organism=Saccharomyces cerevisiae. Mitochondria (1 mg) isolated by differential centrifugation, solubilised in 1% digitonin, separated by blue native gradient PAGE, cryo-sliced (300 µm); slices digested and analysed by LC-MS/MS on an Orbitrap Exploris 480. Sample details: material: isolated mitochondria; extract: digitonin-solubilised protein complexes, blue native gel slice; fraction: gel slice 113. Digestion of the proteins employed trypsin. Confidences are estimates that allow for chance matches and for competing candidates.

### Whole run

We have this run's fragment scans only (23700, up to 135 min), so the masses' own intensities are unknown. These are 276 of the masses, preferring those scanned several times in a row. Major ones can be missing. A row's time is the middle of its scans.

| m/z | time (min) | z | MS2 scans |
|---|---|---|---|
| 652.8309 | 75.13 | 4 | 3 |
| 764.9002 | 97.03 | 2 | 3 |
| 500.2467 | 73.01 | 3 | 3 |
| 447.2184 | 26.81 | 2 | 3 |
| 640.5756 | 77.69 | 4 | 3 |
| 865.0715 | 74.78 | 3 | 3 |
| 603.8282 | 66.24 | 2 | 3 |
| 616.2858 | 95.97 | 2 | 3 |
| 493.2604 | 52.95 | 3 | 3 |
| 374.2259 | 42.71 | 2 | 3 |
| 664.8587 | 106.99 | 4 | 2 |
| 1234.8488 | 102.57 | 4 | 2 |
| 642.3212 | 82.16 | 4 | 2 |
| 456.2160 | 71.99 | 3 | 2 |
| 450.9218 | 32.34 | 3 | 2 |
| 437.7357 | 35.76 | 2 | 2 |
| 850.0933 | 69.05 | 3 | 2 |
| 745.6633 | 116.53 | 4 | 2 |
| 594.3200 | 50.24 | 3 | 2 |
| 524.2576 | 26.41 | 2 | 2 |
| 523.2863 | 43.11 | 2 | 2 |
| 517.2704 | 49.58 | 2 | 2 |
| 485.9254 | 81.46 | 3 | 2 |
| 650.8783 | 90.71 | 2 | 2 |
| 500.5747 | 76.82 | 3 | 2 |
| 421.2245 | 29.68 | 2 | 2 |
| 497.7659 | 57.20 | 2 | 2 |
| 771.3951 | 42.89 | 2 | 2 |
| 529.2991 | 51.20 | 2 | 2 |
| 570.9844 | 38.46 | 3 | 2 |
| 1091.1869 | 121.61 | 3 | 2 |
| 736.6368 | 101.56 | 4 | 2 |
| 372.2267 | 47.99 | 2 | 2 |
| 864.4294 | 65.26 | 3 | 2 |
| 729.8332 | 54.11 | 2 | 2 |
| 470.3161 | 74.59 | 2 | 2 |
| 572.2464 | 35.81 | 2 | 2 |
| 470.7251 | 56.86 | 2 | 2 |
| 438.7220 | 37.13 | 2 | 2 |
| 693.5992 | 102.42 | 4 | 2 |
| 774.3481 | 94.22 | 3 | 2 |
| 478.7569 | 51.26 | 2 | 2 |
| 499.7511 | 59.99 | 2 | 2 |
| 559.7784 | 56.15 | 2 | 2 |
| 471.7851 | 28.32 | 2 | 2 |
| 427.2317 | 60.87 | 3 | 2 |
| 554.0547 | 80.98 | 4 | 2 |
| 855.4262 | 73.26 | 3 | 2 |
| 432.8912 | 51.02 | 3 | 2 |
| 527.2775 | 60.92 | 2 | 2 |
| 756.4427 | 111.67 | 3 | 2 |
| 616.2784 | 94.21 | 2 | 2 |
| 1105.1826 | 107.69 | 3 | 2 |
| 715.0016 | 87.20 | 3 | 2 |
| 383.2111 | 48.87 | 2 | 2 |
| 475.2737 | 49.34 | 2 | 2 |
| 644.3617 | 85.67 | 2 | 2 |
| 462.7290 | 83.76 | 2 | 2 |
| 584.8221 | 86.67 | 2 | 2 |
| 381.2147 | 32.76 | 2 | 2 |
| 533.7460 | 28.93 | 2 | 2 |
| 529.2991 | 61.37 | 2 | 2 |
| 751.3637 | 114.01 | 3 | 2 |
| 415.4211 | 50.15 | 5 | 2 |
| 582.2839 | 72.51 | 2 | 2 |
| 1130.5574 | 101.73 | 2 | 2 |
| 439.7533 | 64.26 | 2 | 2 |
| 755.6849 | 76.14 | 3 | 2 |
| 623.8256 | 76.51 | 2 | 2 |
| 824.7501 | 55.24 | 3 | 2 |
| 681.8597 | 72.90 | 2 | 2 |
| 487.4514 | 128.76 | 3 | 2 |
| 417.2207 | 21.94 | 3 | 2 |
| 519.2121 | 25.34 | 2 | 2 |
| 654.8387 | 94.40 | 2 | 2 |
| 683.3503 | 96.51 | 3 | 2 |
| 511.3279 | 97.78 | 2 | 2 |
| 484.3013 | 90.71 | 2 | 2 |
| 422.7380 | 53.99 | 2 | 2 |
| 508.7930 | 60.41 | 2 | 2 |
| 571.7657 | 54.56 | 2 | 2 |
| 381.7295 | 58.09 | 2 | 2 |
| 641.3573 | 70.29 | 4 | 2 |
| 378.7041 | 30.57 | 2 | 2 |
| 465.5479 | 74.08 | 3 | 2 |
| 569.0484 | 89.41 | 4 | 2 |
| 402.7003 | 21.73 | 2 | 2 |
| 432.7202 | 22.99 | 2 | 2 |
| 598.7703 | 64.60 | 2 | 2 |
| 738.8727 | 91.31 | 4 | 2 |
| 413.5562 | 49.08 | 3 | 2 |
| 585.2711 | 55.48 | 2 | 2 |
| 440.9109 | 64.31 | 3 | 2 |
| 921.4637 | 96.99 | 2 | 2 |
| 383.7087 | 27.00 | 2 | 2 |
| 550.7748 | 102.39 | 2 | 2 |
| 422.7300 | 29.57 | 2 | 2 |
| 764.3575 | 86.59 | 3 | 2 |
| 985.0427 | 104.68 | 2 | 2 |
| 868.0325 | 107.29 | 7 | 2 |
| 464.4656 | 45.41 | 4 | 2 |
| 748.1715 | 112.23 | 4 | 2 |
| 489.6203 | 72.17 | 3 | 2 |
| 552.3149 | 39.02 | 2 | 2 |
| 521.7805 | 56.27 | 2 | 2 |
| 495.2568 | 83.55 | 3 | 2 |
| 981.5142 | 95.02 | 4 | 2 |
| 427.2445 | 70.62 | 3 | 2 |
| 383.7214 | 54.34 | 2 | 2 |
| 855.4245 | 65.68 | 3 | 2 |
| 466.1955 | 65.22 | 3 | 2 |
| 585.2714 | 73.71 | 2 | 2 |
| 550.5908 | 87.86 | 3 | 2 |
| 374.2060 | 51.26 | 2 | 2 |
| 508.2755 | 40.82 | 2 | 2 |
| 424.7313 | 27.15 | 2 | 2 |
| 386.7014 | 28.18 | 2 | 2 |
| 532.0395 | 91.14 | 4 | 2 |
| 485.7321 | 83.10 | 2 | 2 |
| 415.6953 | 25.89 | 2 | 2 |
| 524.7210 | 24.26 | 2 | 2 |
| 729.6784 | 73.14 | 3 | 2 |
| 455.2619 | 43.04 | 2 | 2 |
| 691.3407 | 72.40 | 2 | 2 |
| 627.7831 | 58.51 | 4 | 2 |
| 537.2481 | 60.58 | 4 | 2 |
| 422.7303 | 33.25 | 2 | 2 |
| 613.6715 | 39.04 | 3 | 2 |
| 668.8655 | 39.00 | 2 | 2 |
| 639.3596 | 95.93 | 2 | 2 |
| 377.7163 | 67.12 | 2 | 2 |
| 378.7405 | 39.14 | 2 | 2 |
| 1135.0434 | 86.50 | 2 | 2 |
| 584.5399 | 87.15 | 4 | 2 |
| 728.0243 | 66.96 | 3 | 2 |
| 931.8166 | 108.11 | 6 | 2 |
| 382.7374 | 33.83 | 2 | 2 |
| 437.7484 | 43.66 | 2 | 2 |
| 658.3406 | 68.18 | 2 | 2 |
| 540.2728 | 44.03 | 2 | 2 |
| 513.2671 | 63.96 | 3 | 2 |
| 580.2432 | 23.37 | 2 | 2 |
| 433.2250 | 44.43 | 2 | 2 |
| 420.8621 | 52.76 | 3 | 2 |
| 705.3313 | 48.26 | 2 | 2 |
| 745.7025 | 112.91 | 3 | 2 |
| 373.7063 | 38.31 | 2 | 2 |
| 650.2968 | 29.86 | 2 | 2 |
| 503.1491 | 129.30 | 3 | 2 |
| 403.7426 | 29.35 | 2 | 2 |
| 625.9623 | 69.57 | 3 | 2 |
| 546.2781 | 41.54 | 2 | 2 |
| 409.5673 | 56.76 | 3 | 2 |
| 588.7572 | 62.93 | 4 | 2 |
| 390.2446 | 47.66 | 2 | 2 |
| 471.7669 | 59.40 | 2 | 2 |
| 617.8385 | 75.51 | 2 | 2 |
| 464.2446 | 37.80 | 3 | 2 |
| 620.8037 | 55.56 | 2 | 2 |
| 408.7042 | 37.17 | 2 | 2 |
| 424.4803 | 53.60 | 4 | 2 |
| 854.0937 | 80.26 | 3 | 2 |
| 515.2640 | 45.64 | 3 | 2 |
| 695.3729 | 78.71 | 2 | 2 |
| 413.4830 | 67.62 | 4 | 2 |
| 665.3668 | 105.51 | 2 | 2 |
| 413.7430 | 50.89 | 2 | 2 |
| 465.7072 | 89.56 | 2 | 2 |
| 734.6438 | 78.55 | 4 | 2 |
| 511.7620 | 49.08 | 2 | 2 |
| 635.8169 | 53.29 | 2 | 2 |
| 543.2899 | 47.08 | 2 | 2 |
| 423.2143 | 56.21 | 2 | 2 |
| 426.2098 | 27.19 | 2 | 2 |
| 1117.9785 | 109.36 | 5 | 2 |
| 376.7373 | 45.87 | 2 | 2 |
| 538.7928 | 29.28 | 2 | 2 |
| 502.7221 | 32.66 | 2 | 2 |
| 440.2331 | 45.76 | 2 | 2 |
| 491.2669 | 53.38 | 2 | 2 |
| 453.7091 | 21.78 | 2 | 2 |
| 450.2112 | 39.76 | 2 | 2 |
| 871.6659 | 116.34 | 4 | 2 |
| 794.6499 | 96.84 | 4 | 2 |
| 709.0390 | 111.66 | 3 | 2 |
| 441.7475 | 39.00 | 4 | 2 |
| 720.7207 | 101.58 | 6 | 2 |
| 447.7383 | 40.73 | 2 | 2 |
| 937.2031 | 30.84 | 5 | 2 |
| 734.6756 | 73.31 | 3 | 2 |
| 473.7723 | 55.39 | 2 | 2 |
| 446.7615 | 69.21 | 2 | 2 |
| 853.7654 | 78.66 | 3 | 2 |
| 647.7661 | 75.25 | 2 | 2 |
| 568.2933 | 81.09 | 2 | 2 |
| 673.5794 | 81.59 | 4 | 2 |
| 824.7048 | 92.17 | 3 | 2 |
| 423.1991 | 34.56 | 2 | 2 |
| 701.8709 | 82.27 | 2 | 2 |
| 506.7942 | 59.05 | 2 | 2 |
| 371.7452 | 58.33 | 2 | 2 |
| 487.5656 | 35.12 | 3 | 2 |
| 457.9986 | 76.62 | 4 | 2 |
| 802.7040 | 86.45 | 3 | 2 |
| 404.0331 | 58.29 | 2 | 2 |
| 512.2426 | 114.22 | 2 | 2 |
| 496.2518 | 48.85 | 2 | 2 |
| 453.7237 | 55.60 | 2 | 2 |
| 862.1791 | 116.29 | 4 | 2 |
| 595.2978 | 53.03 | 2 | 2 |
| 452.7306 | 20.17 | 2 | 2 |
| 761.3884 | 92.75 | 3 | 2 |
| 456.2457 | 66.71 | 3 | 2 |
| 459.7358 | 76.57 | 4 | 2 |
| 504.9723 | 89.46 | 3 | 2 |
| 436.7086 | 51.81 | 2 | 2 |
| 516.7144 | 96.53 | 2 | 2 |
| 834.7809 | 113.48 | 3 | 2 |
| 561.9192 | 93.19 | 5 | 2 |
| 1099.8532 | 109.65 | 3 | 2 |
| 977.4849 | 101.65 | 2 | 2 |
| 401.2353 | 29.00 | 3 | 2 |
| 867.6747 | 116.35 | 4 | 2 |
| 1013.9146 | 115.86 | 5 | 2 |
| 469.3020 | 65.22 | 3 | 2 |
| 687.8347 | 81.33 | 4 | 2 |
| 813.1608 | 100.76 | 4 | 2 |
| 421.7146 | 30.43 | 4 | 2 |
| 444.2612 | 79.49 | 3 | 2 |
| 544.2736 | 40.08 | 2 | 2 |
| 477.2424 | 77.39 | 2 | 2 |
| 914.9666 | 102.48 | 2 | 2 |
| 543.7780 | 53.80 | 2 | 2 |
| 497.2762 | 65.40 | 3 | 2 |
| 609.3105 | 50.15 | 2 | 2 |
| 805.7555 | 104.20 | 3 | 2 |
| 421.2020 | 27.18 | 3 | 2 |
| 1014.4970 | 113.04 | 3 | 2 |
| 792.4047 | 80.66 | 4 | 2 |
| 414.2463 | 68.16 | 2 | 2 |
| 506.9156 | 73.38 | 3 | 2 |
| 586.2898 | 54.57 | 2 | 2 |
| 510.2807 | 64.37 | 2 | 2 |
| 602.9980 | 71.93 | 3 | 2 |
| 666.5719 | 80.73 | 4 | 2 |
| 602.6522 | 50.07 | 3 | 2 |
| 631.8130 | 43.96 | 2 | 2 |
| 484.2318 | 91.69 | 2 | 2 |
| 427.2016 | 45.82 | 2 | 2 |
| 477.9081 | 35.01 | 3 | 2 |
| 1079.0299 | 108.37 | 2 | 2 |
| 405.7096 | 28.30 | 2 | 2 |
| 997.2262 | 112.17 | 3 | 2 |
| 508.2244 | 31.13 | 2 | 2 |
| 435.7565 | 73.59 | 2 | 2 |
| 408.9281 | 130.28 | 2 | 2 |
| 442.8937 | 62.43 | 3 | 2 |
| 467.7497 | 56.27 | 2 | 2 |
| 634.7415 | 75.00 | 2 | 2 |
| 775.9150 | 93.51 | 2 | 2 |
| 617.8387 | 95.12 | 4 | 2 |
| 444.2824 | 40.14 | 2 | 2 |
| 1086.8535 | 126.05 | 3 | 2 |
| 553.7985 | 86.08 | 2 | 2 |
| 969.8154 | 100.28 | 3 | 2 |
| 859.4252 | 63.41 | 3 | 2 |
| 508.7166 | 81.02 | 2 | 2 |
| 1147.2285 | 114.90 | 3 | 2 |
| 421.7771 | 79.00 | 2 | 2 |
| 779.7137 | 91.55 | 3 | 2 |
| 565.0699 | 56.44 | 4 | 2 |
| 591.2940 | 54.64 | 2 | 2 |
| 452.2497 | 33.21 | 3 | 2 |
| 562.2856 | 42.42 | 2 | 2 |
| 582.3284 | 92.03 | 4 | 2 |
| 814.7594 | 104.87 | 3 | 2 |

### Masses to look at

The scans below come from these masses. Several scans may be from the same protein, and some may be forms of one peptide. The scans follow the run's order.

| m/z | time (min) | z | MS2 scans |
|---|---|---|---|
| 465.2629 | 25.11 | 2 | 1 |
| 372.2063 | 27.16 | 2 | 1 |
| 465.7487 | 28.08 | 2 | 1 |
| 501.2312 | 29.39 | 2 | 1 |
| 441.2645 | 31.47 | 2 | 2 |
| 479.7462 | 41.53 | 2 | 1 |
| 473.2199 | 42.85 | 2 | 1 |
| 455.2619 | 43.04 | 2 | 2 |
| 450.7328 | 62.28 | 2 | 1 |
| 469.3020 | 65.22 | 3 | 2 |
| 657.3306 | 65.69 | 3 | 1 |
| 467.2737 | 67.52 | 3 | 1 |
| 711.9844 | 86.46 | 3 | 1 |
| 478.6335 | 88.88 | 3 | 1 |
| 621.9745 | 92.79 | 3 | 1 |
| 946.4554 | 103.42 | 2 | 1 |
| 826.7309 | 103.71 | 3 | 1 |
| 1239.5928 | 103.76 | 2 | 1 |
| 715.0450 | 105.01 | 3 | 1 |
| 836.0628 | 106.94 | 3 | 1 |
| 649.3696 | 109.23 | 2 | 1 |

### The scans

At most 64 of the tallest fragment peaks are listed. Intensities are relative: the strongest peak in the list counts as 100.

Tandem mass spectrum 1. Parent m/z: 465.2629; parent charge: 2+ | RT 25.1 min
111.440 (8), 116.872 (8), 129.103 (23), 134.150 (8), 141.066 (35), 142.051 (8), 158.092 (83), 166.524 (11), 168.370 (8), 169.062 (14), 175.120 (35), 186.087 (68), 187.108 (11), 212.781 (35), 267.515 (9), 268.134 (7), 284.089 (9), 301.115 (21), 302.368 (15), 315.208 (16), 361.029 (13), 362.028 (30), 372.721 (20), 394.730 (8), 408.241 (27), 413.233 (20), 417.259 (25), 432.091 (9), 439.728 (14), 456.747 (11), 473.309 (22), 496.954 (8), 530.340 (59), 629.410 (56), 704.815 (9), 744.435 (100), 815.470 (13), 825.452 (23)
First choice: NADVLNKR
Confidence in the match: 0.99
Protein: Sorting assembly machinery 50 kDa subunit (SAM50, P53969)
Interpreted peaks: y6 at 744.435; a2 at 158.092; b2 at 186.087; y4 at 530.340; y5 at 629.410; y1 at 175.120; y7(2+) at 408.241; y3 at 417.259; b3 at 301.115; y6(2+) at 372.721; y5(2+) at 315.208; b2-NH3 at 169.062; y7 at 815.470; precursor-NH3(2+) at 456.747; b3-NH3 at 284.089

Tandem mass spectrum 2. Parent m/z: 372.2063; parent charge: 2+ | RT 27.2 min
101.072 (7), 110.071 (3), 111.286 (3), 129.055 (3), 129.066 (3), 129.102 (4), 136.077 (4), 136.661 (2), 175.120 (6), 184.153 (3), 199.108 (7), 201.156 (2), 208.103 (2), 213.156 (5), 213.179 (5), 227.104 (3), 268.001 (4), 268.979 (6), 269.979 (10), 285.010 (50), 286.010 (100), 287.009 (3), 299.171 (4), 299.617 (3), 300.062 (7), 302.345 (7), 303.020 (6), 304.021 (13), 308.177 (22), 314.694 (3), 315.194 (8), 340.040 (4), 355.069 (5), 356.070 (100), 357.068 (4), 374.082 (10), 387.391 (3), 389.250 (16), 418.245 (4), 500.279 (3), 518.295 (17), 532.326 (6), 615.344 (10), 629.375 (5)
First choice: GAPETIR
Confidence in the match: 0.95
Protein: Endoplasmic reticulum transmembrane helix translocase (SPF1, P39986)
Interpreted peaks: y5(2+) at 308.177; y4 at 518.295; y3 at 389.250; y5 at 615.344; a2 at 101.072; y1 at 175.120; y5-H2O(2+) at 299.171; y4-H2O at 500.279; b2 at 129.066

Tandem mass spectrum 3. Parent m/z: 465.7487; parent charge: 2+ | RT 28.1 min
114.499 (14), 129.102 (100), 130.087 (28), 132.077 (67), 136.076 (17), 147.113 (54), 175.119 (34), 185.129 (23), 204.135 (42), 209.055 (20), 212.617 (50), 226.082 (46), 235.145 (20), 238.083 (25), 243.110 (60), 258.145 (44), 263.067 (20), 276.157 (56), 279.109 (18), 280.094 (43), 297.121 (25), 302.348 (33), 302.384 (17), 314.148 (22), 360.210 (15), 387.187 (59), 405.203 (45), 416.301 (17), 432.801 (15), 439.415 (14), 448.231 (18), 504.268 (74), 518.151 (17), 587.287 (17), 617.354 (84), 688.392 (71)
First choice: NQAIVEEK
Confidence in the match: 0.99
Protein: Mitochondrial import receptor subunit TOM22 (TOM22, P49334)
Interpreted peaks: y1-H2O at 129.102; y5 at 617.354; y4 at 504.268; y6 at 688.392; b2 at 243.110; y3-H2O at 387.187; y2 at 276.157; y1 at 147.113; b2-NH3 at 226.082; y3 at 405.203; y2-H2O at 258.145; y1-NH3 at 130.087; b3-NH3 at 297.121; int(AI) at 185.129; b3 at 314.148

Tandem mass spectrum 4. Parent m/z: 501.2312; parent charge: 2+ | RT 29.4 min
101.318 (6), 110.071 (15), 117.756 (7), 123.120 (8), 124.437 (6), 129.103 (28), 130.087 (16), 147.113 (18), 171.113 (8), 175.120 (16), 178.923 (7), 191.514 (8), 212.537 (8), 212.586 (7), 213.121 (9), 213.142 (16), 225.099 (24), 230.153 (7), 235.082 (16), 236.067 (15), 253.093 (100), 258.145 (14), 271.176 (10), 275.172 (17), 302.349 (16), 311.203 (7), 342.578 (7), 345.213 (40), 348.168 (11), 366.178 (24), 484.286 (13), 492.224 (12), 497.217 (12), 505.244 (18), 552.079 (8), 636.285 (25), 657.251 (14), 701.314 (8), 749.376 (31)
First choice: DHIMC[+57.0215]PTK
Confidence in the match: 0.99
Protein: Sorting assembly machinery 50 kDa subunit (SAM50, P53969)
Interpreted peaks: b2 at 253.093; y3 at 345.213; y6 at 749.376; y1-H2O at 129.103; y5 at 636.285; b3 at 366.178; a2 at 225.099; y1 at 147.113; y4 at 505.244; b2-H2O at 235.082; y1-NH3 at 130.087; immonium H at 110.071; b5 at 657.251; precursor-H2O(2+) at 492.224; b4 at 497.217; b3-H2O at 348.168; y2-H2O at 230.153

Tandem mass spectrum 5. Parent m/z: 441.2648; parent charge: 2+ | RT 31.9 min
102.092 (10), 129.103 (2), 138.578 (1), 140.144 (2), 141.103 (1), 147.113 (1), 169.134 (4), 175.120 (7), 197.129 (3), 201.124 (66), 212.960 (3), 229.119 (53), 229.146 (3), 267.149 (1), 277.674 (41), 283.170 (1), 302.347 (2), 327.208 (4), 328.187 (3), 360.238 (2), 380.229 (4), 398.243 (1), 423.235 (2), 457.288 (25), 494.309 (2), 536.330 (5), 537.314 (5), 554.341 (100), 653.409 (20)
First choice: DIVPPGKR
Confidence in the match: 0.99
Protein: Mitochondrial import receptor subunit TOM22 (TOM22, P49334)
Interpreted peaks: y5 at 554.341; a2 at 201.124; b2 at 229.119; y5(2+) at 277.674; y4 at 457.288; y6 at 653.409; y1 at 175.120; y5-NH3 at 537.314; int(PPGK) at 380.229; y6(2+) at 327.208; int(VP-CO) at 169.134; b3 at 328.187; y4(2+) at 229.146; int(VP) at 197.129; y3 at 360.238

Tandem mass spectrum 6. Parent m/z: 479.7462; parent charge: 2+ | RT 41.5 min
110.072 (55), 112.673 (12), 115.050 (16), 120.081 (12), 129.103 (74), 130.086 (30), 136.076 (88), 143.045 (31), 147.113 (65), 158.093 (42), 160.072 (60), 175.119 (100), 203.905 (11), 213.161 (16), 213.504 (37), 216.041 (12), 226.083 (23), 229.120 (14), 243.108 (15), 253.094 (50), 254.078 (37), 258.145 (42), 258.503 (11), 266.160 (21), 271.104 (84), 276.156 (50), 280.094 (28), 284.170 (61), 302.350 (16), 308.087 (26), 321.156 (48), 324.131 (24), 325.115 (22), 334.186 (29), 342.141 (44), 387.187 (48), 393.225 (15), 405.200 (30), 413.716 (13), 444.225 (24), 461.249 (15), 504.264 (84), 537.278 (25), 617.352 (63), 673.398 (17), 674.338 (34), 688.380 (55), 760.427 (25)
Compared with scan 3, this peptide measures about 28.00 Da heavier. Shared peaks include that scan's y1, y2, y3, y4, y5 and y6. Moved by the same mass: scan 3's b2 to 271.104, b3 to 342.141.
First choice: [+27.9949]-NQAIVEEK
Confidence in the match: 0.80
Also possible: another sequence or form - 0.20
Protein: Mitochondrial import receptor subunit TOM22 (TOM22, P49334), if the peptide is right
Interpreted peaks: b2 at 271.104; y4 at 504.264; y1-H2O at 129.103; y1 at 147.113; y5 at 617.352; y6 at 688.380; y2 at 276.156; b2-H2O at 253.094; y3-H2O at 387.187; b3 at 342.141; y2-H2O at 258.145; b2-NH3 at 254.078; b1 at 143.045; y1-NH3 at 130.086; y3 at 405.200; b3-H2O at 324.131; b3-NH3 at 325.115; int(IV) at 213.161; a1 at 115.050; a2 at 243.108; int(VE) at 229.120

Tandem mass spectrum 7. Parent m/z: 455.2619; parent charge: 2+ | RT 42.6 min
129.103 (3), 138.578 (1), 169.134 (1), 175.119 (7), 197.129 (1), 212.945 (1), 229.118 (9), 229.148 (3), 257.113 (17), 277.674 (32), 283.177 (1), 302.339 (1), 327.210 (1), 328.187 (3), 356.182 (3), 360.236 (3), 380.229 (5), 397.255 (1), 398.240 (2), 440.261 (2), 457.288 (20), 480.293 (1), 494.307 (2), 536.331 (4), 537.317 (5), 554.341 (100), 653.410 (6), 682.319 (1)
Against scan 5, this peptide measures about 27.99 Da heavier. Recurring here: scan 5's y1, y3, y4, y4(2+), y5, y5(2+), y6 and y6(2+). Moved by the same mass: that scan's b2 to 257.113, b3 to 356.182.
First choice: [+27.9949]-DIVPPGKR
Confidence in the match: 0.85
Also possible: another sequence or form - 0.15
Protein: Mitochondrial import receptor subunit TOM22 (TOM22, P49334)
Interpreted peaks: y5 at 554.341; y5(2+) at 277.674; y4 at 457.288; b2 at 257.113; a2 at 229.118; y1 at 175.119; y6 at 653.410; y5-NH3 at 537.317; int(PPGK) at 380.229; y4(2+) at 229.148; b3 at 356.182; y3 at 360.236; a3 at 328.187; y4-NH3 at 440.261; int(VP) at 197.129; int(VP-CO) at 169.134; int(PGK) at 283.177; y6(2+) at 327.210

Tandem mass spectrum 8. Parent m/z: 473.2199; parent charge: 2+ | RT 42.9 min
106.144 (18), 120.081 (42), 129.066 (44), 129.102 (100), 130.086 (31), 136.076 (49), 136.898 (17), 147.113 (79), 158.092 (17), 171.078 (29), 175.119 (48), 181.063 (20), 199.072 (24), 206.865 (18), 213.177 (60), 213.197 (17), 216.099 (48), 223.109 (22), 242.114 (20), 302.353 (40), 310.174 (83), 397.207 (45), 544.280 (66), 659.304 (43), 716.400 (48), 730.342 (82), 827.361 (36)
First choice: TNADFSYK
Confidence in the match: 0.99
Protein: Protein RFS1 (RFS1, P38234)
Interpreted peaks: y1-H2O at 129.102; y2 at 310.174; y6 at 730.342; y1 at 147.113; y4 at 544.280; immonium Y at 136.076; b2 at 216.099; y3 at 397.207; y5 at 659.304; immonium F at 120.081; y7-NH3 at 827.361; y1-NH3 at 130.086; b2-NH3 at 199.072

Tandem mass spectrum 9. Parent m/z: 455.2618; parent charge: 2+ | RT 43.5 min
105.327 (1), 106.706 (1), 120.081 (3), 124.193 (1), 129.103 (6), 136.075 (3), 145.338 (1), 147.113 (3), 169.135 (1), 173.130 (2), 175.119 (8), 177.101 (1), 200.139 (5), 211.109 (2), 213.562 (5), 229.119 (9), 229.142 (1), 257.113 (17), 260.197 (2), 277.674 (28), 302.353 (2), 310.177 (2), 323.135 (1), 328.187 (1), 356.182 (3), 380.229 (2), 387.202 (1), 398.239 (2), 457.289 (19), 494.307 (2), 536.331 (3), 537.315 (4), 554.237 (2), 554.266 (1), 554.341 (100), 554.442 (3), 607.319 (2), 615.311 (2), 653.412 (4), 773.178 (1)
Same precursor as scan 7. Shared peaks include that scan's b2, b3, y1, y4, y5, y5(2+) and y6.
First choice: [+27.9949]-DIVPPGKR
Confidence in the match: 0.85
Also possible: another sequence or form - 0.15
Protein: Mitochondrial import receptor subunit TOM22 (TOM22, P49334)
Interpreted peaks: y5 at 554.341; y5(2+) at 277.674; y4 at 457.289; b2 at 257.113; a2 at 229.119; y1 at 175.119; y6 at 653.412; y5-NH3 at 537.315; b3 at 356.182; int(PPGK) at 380.229; a3 at 328.187

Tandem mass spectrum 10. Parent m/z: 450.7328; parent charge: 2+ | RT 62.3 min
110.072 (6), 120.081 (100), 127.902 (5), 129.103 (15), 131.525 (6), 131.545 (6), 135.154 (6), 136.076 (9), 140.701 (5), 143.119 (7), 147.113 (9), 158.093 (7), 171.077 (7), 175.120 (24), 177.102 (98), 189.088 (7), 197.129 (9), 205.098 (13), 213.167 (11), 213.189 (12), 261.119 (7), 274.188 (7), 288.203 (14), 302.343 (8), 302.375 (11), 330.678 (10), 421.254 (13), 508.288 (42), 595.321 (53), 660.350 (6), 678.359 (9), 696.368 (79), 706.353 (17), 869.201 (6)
First choice: GFTSSFVR
Confidence in the match: 0.99
Protein: Mitochondrial import receptor subunit TOM22 (TOM22, P49334)
Interpreted peaks: immonium F at 120.081; a2 at 177.102; y6 at 696.368; y5 at 595.321; y4 at 508.288; y1 at 175.120; b2 at 205.098; y3 at 421.254; y6-H2O at 678.359; y1-NH3 at 158.093; int(TS) at 189.088; int(TS-H2O) at 171.077; y2 at 274.188

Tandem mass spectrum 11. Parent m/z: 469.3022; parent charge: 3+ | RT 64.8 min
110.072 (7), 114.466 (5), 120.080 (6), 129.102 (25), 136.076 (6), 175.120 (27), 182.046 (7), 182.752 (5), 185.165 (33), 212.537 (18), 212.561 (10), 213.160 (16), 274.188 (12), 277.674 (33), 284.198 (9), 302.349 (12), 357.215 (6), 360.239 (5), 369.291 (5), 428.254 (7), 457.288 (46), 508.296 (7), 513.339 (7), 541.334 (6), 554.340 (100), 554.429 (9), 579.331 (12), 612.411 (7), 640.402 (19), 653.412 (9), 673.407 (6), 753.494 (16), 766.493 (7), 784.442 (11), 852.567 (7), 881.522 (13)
Relative to scan 5, this peptide measures about 524.37 Da heavier. The peaks in common include that scan's y1, y3, y4, y5, y5(2+) and y6. Shifted by that mass: scan 5's b2 to 753.494 (b7 here), b3 to 852.567 (b8 here).
First choice: IVALKDIVPPGKR
Confidence in the match: 0.99
Protein: Mitochondrial import receptor subunit TOM22 (TOM22, P49334)
Interpreted peaks: y5 at 554.340; y4 at 457.288; y5(2+) at 277.674; a2 at 185.165; y1 at 175.120; b6 at 640.402; b7 at 753.494; b2 at 213.160; y8 at 881.522; y6 at 653.412; b3 at 284.198; a6 at 612.411; int(ALKD) at 428.254; y7 at 766.493; b8 at 852.567; int(LKD) at 357.215; y3 at 360.239

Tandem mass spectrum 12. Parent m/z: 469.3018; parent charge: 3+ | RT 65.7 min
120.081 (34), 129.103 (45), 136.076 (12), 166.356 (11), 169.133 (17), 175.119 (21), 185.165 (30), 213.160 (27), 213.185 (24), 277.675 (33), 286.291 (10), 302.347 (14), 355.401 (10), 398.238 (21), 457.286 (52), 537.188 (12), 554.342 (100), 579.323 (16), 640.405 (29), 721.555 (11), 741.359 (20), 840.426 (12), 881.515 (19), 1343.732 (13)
Same precursor as scan 11. Shared peaks include scan 11's b2, b6, y1, y4, y5, y5(2+) and y8.
First choice: IVALKDIVPPGKR
Confidence in the match: 0.99
Protein: Mitochondrial import receptor subunit TOM22 (TOM22, P49334)
Interpreted peaks: y5 at 554.342; y4 at 457.286; y5(2+) at 277.675; a2 at 185.165; b6 at 640.405; b2 at 213.160; y1 at 175.119; y8 at 881.515

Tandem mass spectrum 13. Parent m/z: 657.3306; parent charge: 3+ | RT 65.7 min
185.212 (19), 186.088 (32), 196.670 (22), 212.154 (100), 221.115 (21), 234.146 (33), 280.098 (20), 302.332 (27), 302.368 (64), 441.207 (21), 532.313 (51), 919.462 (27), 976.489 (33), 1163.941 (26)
First choice: LVNHDNTSLGNC[+57.0215]IGQLSK
Confidence in the match: 0.90
Protein: Sorting assembly machinery 50 kDa subunit (SAM50, P53969)
Interpreted peaks: y5 at 532.313; y9 at 976.489; y2 at 234.146; y8 at 919.462; b8(2+) at 441.207

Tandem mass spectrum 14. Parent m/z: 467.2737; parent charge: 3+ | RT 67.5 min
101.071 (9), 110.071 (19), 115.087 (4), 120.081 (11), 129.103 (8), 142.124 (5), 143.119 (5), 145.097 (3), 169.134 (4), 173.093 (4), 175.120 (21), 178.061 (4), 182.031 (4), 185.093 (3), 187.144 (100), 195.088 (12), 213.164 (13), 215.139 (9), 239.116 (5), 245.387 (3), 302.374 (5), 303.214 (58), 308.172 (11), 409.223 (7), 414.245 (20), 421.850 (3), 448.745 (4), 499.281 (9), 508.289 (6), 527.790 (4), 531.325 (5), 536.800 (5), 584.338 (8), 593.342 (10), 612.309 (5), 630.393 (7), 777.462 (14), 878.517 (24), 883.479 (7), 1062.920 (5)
First choice: TILGHTFVLDKR
Confidence in the match: 0.99
Protein: Sorting assembly machinery 50 kDa subunit (SAM50, P53969)
Interpreted peaks: a2 at 187.144; y2 at 303.214; y7 at 878.517; y1 at 175.120; immonium H at 110.071; y6 at 777.462; int(GH) at 195.088; int(LGH) at 308.172; immonium F at 120.081; y10(2+) at 593.342; b2 at 215.139; y8-H2O(2+) at 499.281; y10-H2O(2+) at 584.338; int(LGHT) at 409.223; y5 at 630.393; y8(2+) at 508.289; y4 at 531.325; int(HT) at 239.116; y9(2+) at 536.800; y9-H2O(2+) at 527.790

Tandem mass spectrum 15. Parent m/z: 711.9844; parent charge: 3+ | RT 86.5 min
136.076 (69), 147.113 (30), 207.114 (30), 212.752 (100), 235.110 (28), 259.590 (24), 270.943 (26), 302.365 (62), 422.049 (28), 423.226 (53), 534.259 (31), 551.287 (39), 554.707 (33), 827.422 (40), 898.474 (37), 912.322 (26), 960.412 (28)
First choice: TGTNFGNDNDAEAYLQFEK
Confidence in the match: 0.90
Protein: Sorting assembly machinery 50 kDa subunit (SAM50, P53969)
Interpreted peaks: immonium Y at 136.076; y3 at 423.226; y6 at 827.422; y4 at 551.287; y7 at 898.474; y4-NH3 at 534.259; int(AY-CO) at 207.114; y1 at 147.113; int(AY) at 235.110

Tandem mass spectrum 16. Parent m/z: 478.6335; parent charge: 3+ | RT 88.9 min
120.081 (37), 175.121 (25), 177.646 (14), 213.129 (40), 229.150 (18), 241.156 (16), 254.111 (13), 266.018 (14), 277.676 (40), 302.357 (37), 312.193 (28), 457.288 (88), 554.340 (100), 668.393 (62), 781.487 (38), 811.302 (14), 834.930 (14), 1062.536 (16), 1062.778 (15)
Relative to scan 11, the neutral mass is about 27.99 Da heavier. Recurring here: that scan's y1, y4, y5 and y5(2+). Moved by the same mass: that scan's b2 to 241.156, b3 to 312.193, b6 to 668.393, b7 to 781.487.
First choice: [+27.9949]-IVALKDIVPPGKR
Confidence in the match: 0.85
Also possible: another sequence or form - 0.15
Protein: Mitochondrial import receptor subunit TOM22 (TOM22, P49334)
Interpreted peaks: y5 at 554.340; y4 at 457.288; b6 at 668.393; y5(2+) at 277.676; b7 at 781.487; b3 at 312.193; y1 at 175.121; y4(2+) at 229.150; b2 at 241.156

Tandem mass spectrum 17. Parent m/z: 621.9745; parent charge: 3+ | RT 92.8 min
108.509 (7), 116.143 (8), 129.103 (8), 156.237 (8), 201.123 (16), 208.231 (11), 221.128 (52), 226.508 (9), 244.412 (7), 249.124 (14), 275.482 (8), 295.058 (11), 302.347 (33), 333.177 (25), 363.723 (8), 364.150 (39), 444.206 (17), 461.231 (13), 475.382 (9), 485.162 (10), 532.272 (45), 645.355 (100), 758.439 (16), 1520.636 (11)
First choice: TFDLQSDANNILAQGEK
Confidence in the match: 0.90
Protein: Mitochondrial import receptor subunit TOM22 (TOM22, P49334)
Interpreted peaks: y6 at 645.355; a2 at 221.128; y5 at 532.272; b3 at 364.150; y3 at 333.177; y4-NH3 at 444.206; y7 at 758.439; b2 at 249.124; y4 at 461.231; y1-H2O at 129.103

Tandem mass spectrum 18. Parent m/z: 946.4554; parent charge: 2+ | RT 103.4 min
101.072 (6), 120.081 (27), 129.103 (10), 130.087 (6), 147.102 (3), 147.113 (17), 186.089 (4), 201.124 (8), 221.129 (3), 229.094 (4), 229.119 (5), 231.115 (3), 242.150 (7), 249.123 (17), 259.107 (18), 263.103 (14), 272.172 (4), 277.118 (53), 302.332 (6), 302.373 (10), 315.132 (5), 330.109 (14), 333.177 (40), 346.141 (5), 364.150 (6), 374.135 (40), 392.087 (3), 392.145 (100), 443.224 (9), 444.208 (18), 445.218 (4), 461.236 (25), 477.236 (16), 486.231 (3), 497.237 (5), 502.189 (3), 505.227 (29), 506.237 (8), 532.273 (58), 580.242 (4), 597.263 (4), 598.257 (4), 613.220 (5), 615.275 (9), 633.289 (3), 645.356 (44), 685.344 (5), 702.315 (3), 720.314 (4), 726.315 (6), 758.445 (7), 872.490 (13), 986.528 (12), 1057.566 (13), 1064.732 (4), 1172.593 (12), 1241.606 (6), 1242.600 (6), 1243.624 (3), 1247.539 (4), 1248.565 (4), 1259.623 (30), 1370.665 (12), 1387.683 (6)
Relative to scan 17, this peptide measures about 27.99 Da heavier. Recurring here: scan 17's y3, y4, y5, y6 and y7. Moved by the same mass: that scan's b2 to 277.118, b3 to 392.145.
First choice: [+27.9949]-TFDLQSDANNILAQGEK
Confidence in the match: 0.65
Also possible: T[+27.9949]FDLQSDANNILAQGEK - 0.20; another sequence or form - 0.15
Localization is not certain.
Protein: Mitochondrial import receptor subunit TOM22 (TOM22, P49334)
Interpreted peaks (best match): b3 at 392.145; y5 at 532.273; b2 at 277.118; y6 at 645.356; b3-H2O at 374.135; y3 at 333.177; y12 at 1259.623; b4 at 505.227; immonium F at 120.081; y4 at 461.236; y4-NH3 at 444.208; b2-H2O at 259.107; y1 at 147.113; a2 at 249.123; a4 at 477.236; int(FD) at 263.103; y10 at 1057.566; y8 at 872.490; y11 at 1172.593; y13-NH3 at 1370.665; y9 at 986.528; y1-H2O at 129.103; y4-H2O at 443.224; b5-H2O at 615.275; int(DL-CO) at 201.124; int(LQ) at 242.150; y7 at 758.445; y12-NH3 at 1242.600; y13 at 1387.683; y1-NH3 at 130.087; immonium Q at 101.072; a3 at 364.150; y12-H2O at 1241.606; int(QGE) at 315.132; int(DL) at 229.119; y13-H2O(2+) at 685.344; b6 at 720.314; int(NN) at 229.094; int(AN) at 186.089; b5 at 633.289; b6-H2O at 702.315

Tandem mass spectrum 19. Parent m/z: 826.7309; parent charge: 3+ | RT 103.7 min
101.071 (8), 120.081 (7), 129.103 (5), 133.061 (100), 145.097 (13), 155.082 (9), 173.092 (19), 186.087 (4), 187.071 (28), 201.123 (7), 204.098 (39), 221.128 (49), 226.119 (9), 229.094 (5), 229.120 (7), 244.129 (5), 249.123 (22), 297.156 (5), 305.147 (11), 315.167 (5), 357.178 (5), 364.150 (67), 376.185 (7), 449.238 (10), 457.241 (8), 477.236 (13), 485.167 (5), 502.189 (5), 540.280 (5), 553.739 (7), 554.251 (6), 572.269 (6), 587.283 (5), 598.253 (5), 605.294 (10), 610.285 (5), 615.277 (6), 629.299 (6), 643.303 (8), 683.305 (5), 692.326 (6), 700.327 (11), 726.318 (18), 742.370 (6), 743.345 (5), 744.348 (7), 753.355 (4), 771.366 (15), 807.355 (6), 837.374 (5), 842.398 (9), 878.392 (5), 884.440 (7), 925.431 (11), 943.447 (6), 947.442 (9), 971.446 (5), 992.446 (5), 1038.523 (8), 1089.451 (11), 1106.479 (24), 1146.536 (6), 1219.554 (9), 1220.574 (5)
Compared with scan 17, this peptide measures about 614.27 Da heavier. The peaks in common include that scan's b2 and b3. Shifted by that mass: that scan's y3 to 947.442 (y10 here), y5 to 1146.536 (y12 here).
First choice: TFDLQSDANNILAQGEKDAAATAN
Confidence in the match: 0.99
Protein: Mitochondrial import receptor subunit TOM22 (TOM22, P49334)
Interpreted peaks: y1 at 133.061; b3 at 364.150; a2 at 221.128; y2 at 204.098; y2-NH3 at 187.071; b10 at 1106.479; b2 at 249.123; int(AT) at 173.092; b4 at 477.236; int(AT-CO) at 145.097; b10-NH3 at 1089.451; y3 at 305.147; b5 at 605.294; a4 at 449.238; int(AT-H2O) at 155.082; b11 at 1219.554; y10 at 947.442; immonium Q at 101.071; int(DL-CO) at 201.123; int(DL) at 229.120; immonium F at 120.081; y8-NH3 at 744.348; y4 at 376.185; y7-H2O at 615.277; y12 at 1146.536; b7 at 807.355; b6 at 692.326; int(GEK) at 315.167; int(GEK-H2O) at 297.156; b5-H2O at 587.283; int(KD) at 244.129; int(NN) at 229.094; int(DLQ) at 357.178; b9 at 992.446; b8 at 878.392; y2-H2O at 186.087

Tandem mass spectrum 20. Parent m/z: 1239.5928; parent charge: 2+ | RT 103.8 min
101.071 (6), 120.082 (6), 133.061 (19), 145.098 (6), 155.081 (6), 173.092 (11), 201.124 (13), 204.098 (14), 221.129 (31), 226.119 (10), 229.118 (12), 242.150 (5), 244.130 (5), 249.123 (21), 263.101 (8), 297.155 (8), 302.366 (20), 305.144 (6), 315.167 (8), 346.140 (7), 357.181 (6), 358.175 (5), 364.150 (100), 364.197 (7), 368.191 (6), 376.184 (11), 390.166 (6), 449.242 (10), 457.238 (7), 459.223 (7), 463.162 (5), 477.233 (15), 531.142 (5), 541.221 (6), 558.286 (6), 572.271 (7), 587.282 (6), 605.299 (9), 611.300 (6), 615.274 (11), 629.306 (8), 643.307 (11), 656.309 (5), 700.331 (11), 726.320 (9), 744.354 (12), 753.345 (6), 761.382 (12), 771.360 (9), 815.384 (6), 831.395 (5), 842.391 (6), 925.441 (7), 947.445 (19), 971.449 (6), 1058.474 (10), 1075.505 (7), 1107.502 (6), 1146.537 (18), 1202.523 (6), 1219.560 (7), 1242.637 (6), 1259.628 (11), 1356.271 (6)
The same neutral mass as scan 19, in a different charge state and at about the same time. Recurring here: that scan's b5, b11, y1, y2, y3, y4, y10 and y12.
First choice: TFDLQSDANNILAQGEKDAAATAN
Confidence in the match: 0.99
Protein: Mitochondrial import receptor subunit TOM22 (TOM22, P49334)
Interpreted peaks: b3 at 364.150; a2 at 221.129; b2 at 249.123; y1 at 133.061; y10 at 947.445; y12 at 1146.537; b4 at 477.233; y2 at 204.098; int(DL-CO) at 201.124; y8-NH3 at 744.354; int(DL) at 229.118; y8 at 761.382; y4 at 376.184; int(AT) at 173.092; y7-H2O at 615.274; y13 at 1259.628; a4 at 449.242; y11-NH3 at 1058.474; b5 at 605.299; int(GEK-H2O) at 297.155; int(GEK) at 315.167; int(FD) at 263.101; b11 at 1219.560; b4-H2O at 459.223; b3-H2O at 346.140; y11 at 1075.505; b5-H2O at 587.282; b11-NH3 at 1202.523; y3 at 305.144; int(AT-H2O) at 155.081; immonium Q at 101.071; int(AT-CO) at 145.098; int(DLQ) at 357.181; immonium F at 120.082; int(KD) at 244.130; y4-H2O at 358.175; int(LQ) at 242.150

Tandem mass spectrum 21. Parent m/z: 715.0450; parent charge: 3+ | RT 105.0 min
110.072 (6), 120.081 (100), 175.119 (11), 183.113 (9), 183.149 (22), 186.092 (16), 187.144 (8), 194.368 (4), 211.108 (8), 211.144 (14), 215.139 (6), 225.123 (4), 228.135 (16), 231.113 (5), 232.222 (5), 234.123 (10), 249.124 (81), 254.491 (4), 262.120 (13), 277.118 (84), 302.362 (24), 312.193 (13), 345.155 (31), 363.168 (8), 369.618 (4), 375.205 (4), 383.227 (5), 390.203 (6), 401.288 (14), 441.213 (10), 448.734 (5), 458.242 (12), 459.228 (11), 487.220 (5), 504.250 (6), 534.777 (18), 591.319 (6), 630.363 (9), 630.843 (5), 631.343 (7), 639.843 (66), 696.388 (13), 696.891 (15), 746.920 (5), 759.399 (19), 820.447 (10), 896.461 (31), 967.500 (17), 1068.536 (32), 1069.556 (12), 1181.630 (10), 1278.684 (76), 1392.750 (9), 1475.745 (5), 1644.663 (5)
First choice: FELNFTLPITAHENDLIR
Confidence in the match: 0.99
Protein: Sorting assembly machinery 50 kDa subunit (SAM50, P53969)
Interpreted peaks: immonium F at 120.081; b2 at 277.118; a2 at 249.124; y11 at 1278.684; y11(2+) at 639.843; y9 at 1068.536; int(NFT-H2O) at 345.155; y7 at 896.461; int(LP-CO) at 183.149; y6 at 759.399; y9(2+) at 534.777; y8 at 967.500; int(LN) at 228.135; y12(2+)+i at 696.891; y3 at 401.288; int(LP) at 211.144; y12(2+) at 696.388; int(NF) at 262.120; int(TLP) at 312.193; y1 at 175.119; int(NF-CO) at 234.123; y14(2+) at 820.447; y10 at 1181.630; y5 at 630.363; int(NFT) at 363.168; int(TL-CO) at 187.144; y11-H2O(2+)+i at 631.343; int(TL) at 215.139; b4 at 504.250; b3 at 390.203; y10(2+) at 591.319; immonium H at 110.072; b4-NH3 at 487.220; y7(2+) at 448.734; int(PITA) at 383.227; y11-H2O(2+) at 630.843; int(LNF) at 375.205

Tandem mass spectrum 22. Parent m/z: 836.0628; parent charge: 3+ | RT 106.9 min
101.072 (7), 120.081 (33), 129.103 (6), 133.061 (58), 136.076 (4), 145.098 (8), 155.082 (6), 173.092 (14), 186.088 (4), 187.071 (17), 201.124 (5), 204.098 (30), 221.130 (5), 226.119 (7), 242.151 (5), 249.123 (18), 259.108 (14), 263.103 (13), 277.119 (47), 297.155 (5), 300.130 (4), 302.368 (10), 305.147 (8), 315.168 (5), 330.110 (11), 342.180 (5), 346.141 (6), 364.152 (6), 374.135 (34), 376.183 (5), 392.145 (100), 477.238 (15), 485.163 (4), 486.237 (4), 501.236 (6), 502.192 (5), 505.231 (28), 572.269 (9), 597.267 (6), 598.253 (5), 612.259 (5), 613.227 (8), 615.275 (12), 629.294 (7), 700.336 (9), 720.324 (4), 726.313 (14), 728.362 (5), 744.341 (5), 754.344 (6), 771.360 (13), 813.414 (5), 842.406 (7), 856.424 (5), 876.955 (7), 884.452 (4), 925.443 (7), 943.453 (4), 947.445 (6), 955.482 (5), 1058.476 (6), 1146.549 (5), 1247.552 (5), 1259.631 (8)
First choice: [+27.9949]-TFDLQSDANNILAQGEKDAAATAN
Confidence in the match: 0.40
Also possible: another sequence or form - 0.60
Protein: Mitochondrial import receptor subunit TOM22 (TOM22, P49334), if the peptide is right
Interpreted peaks: b3 at 392.145; y1 at 133.061; b2 at 277.119; b3-H2O at 374.135; immonium F at 120.081; y2 at 204.098; b4 at 505.231; a2 at 249.123; y2-NH3 at 187.071; a4 at 477.238; int(AT) at 173.092; b2-H2O at 259.108; int(FD) at 263.103; b5-H2O at 615.275; y3 at 305.147; int(AT-CO) at 145.098; y13 at 1259.631; immonium Q at 101.072; y6-NH3 at 501.236; a3 at 364.152; y11-NH3 at 1058.476; y10 at 947.445; int(AT-H2O) at 155.082; y4 at 376.183; y12 at 1146.549; int(GEK) at 315.168; int(NNI) at 342.180; int(LQ) at 242.151; b11 at 1247.552; int(GEK-H2O) at 297.155; b6 at 720.324; int(ANN) at 300.130; y2-H2O at 186.088

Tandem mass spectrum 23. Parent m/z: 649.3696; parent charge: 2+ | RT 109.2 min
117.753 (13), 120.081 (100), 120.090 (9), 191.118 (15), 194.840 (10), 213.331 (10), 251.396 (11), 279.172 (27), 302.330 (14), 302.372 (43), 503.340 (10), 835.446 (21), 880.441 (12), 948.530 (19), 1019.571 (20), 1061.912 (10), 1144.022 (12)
First choice: KGFQFGLGLAFL
Confidence in the match: 0.90
Protein: Sorting assembly machinery 50 kDa subunit (SAM50, P53969)
Interpreted peaks: immonium F at 120.081; y2 at 279.172; b8 at 835.446; b10 at 1019.571; b9 at 948.530

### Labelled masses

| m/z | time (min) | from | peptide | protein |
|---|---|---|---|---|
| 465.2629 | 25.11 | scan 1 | NADVLNKR | SAM50 |
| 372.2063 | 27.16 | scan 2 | GAPETIR | SPF1 |
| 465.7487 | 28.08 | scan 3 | NQAIVEEK | TOM22 |
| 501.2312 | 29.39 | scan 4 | DHIMC[+57.0215]PTK | SAM50 |
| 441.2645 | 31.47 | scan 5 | DIVPPGKR | TOM22 |
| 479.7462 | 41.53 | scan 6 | [+27.9949]-NQAIVEEK (uncertain) | TOM22, if the peptide is right |
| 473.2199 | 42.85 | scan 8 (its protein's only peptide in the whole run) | TNADFSYK | RFS1 (rests on one peptide) |
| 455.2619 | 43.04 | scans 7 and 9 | [+27.9949]-DIVPPGKR | TOM22 |
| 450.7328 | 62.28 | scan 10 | GFTSSFVR | TOM22 |
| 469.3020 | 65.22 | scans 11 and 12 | IVALKDIVPPGKR | TOM22 |
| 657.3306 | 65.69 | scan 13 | LVNHDNTSLGNC[+57.0215]IGQLSK | SAM50 |
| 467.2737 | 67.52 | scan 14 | TILGHTFVLDKR | SAM50 |
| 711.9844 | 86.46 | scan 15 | TGTNFGNDNDAEAYLQFEK | SAM50 |
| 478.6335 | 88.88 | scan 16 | [+27.9949]-IVALKDIVPPGKR | TOM22 |
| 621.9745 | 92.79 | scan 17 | TFDLQSDANNILAQGEK | TOM22 |
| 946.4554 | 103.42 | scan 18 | [+27.9949]-TFDLQSDANNILAQGEK (site uncertain) | TOM22 |
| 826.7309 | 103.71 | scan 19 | TFDLQSDANNILAQGEKDAAATAN | TOM22 |
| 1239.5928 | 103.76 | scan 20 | TFDLQSDANNILAQGEKDAAATAN | TOM22 |
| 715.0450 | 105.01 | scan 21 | FELNFTLPITAHENDLIR | SAM50 |
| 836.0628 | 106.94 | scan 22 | [+27.9949]-TFDLQSDANNILAQGEKDAAATAN (only a guess) | TOM22, if the peptide is right |
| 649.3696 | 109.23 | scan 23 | KGFQFGLGLAFL | SAM50 |

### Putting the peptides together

- Scans 1, 4, 13, 14, 15, 21 and 23: 7 peptides of Sorting assembly machinery 50 kDa subunit (SAM50, P53969). These scans cover residues 67-74, 127-145, 276-295, 419-436 and 455-484 of its 484 residues.
- Scans 3, 5, 7, 9, 10, 11, 12, 16, 17, 18, 19 and 20: 6 peptides of Mitochondrial import receptor subunit TOM22 (TOM22, P49334). These scans cover residues 22-29, 62-74, 82-89 and 129-152 of its 152 residues. Scans 6 and 22 may belong here too.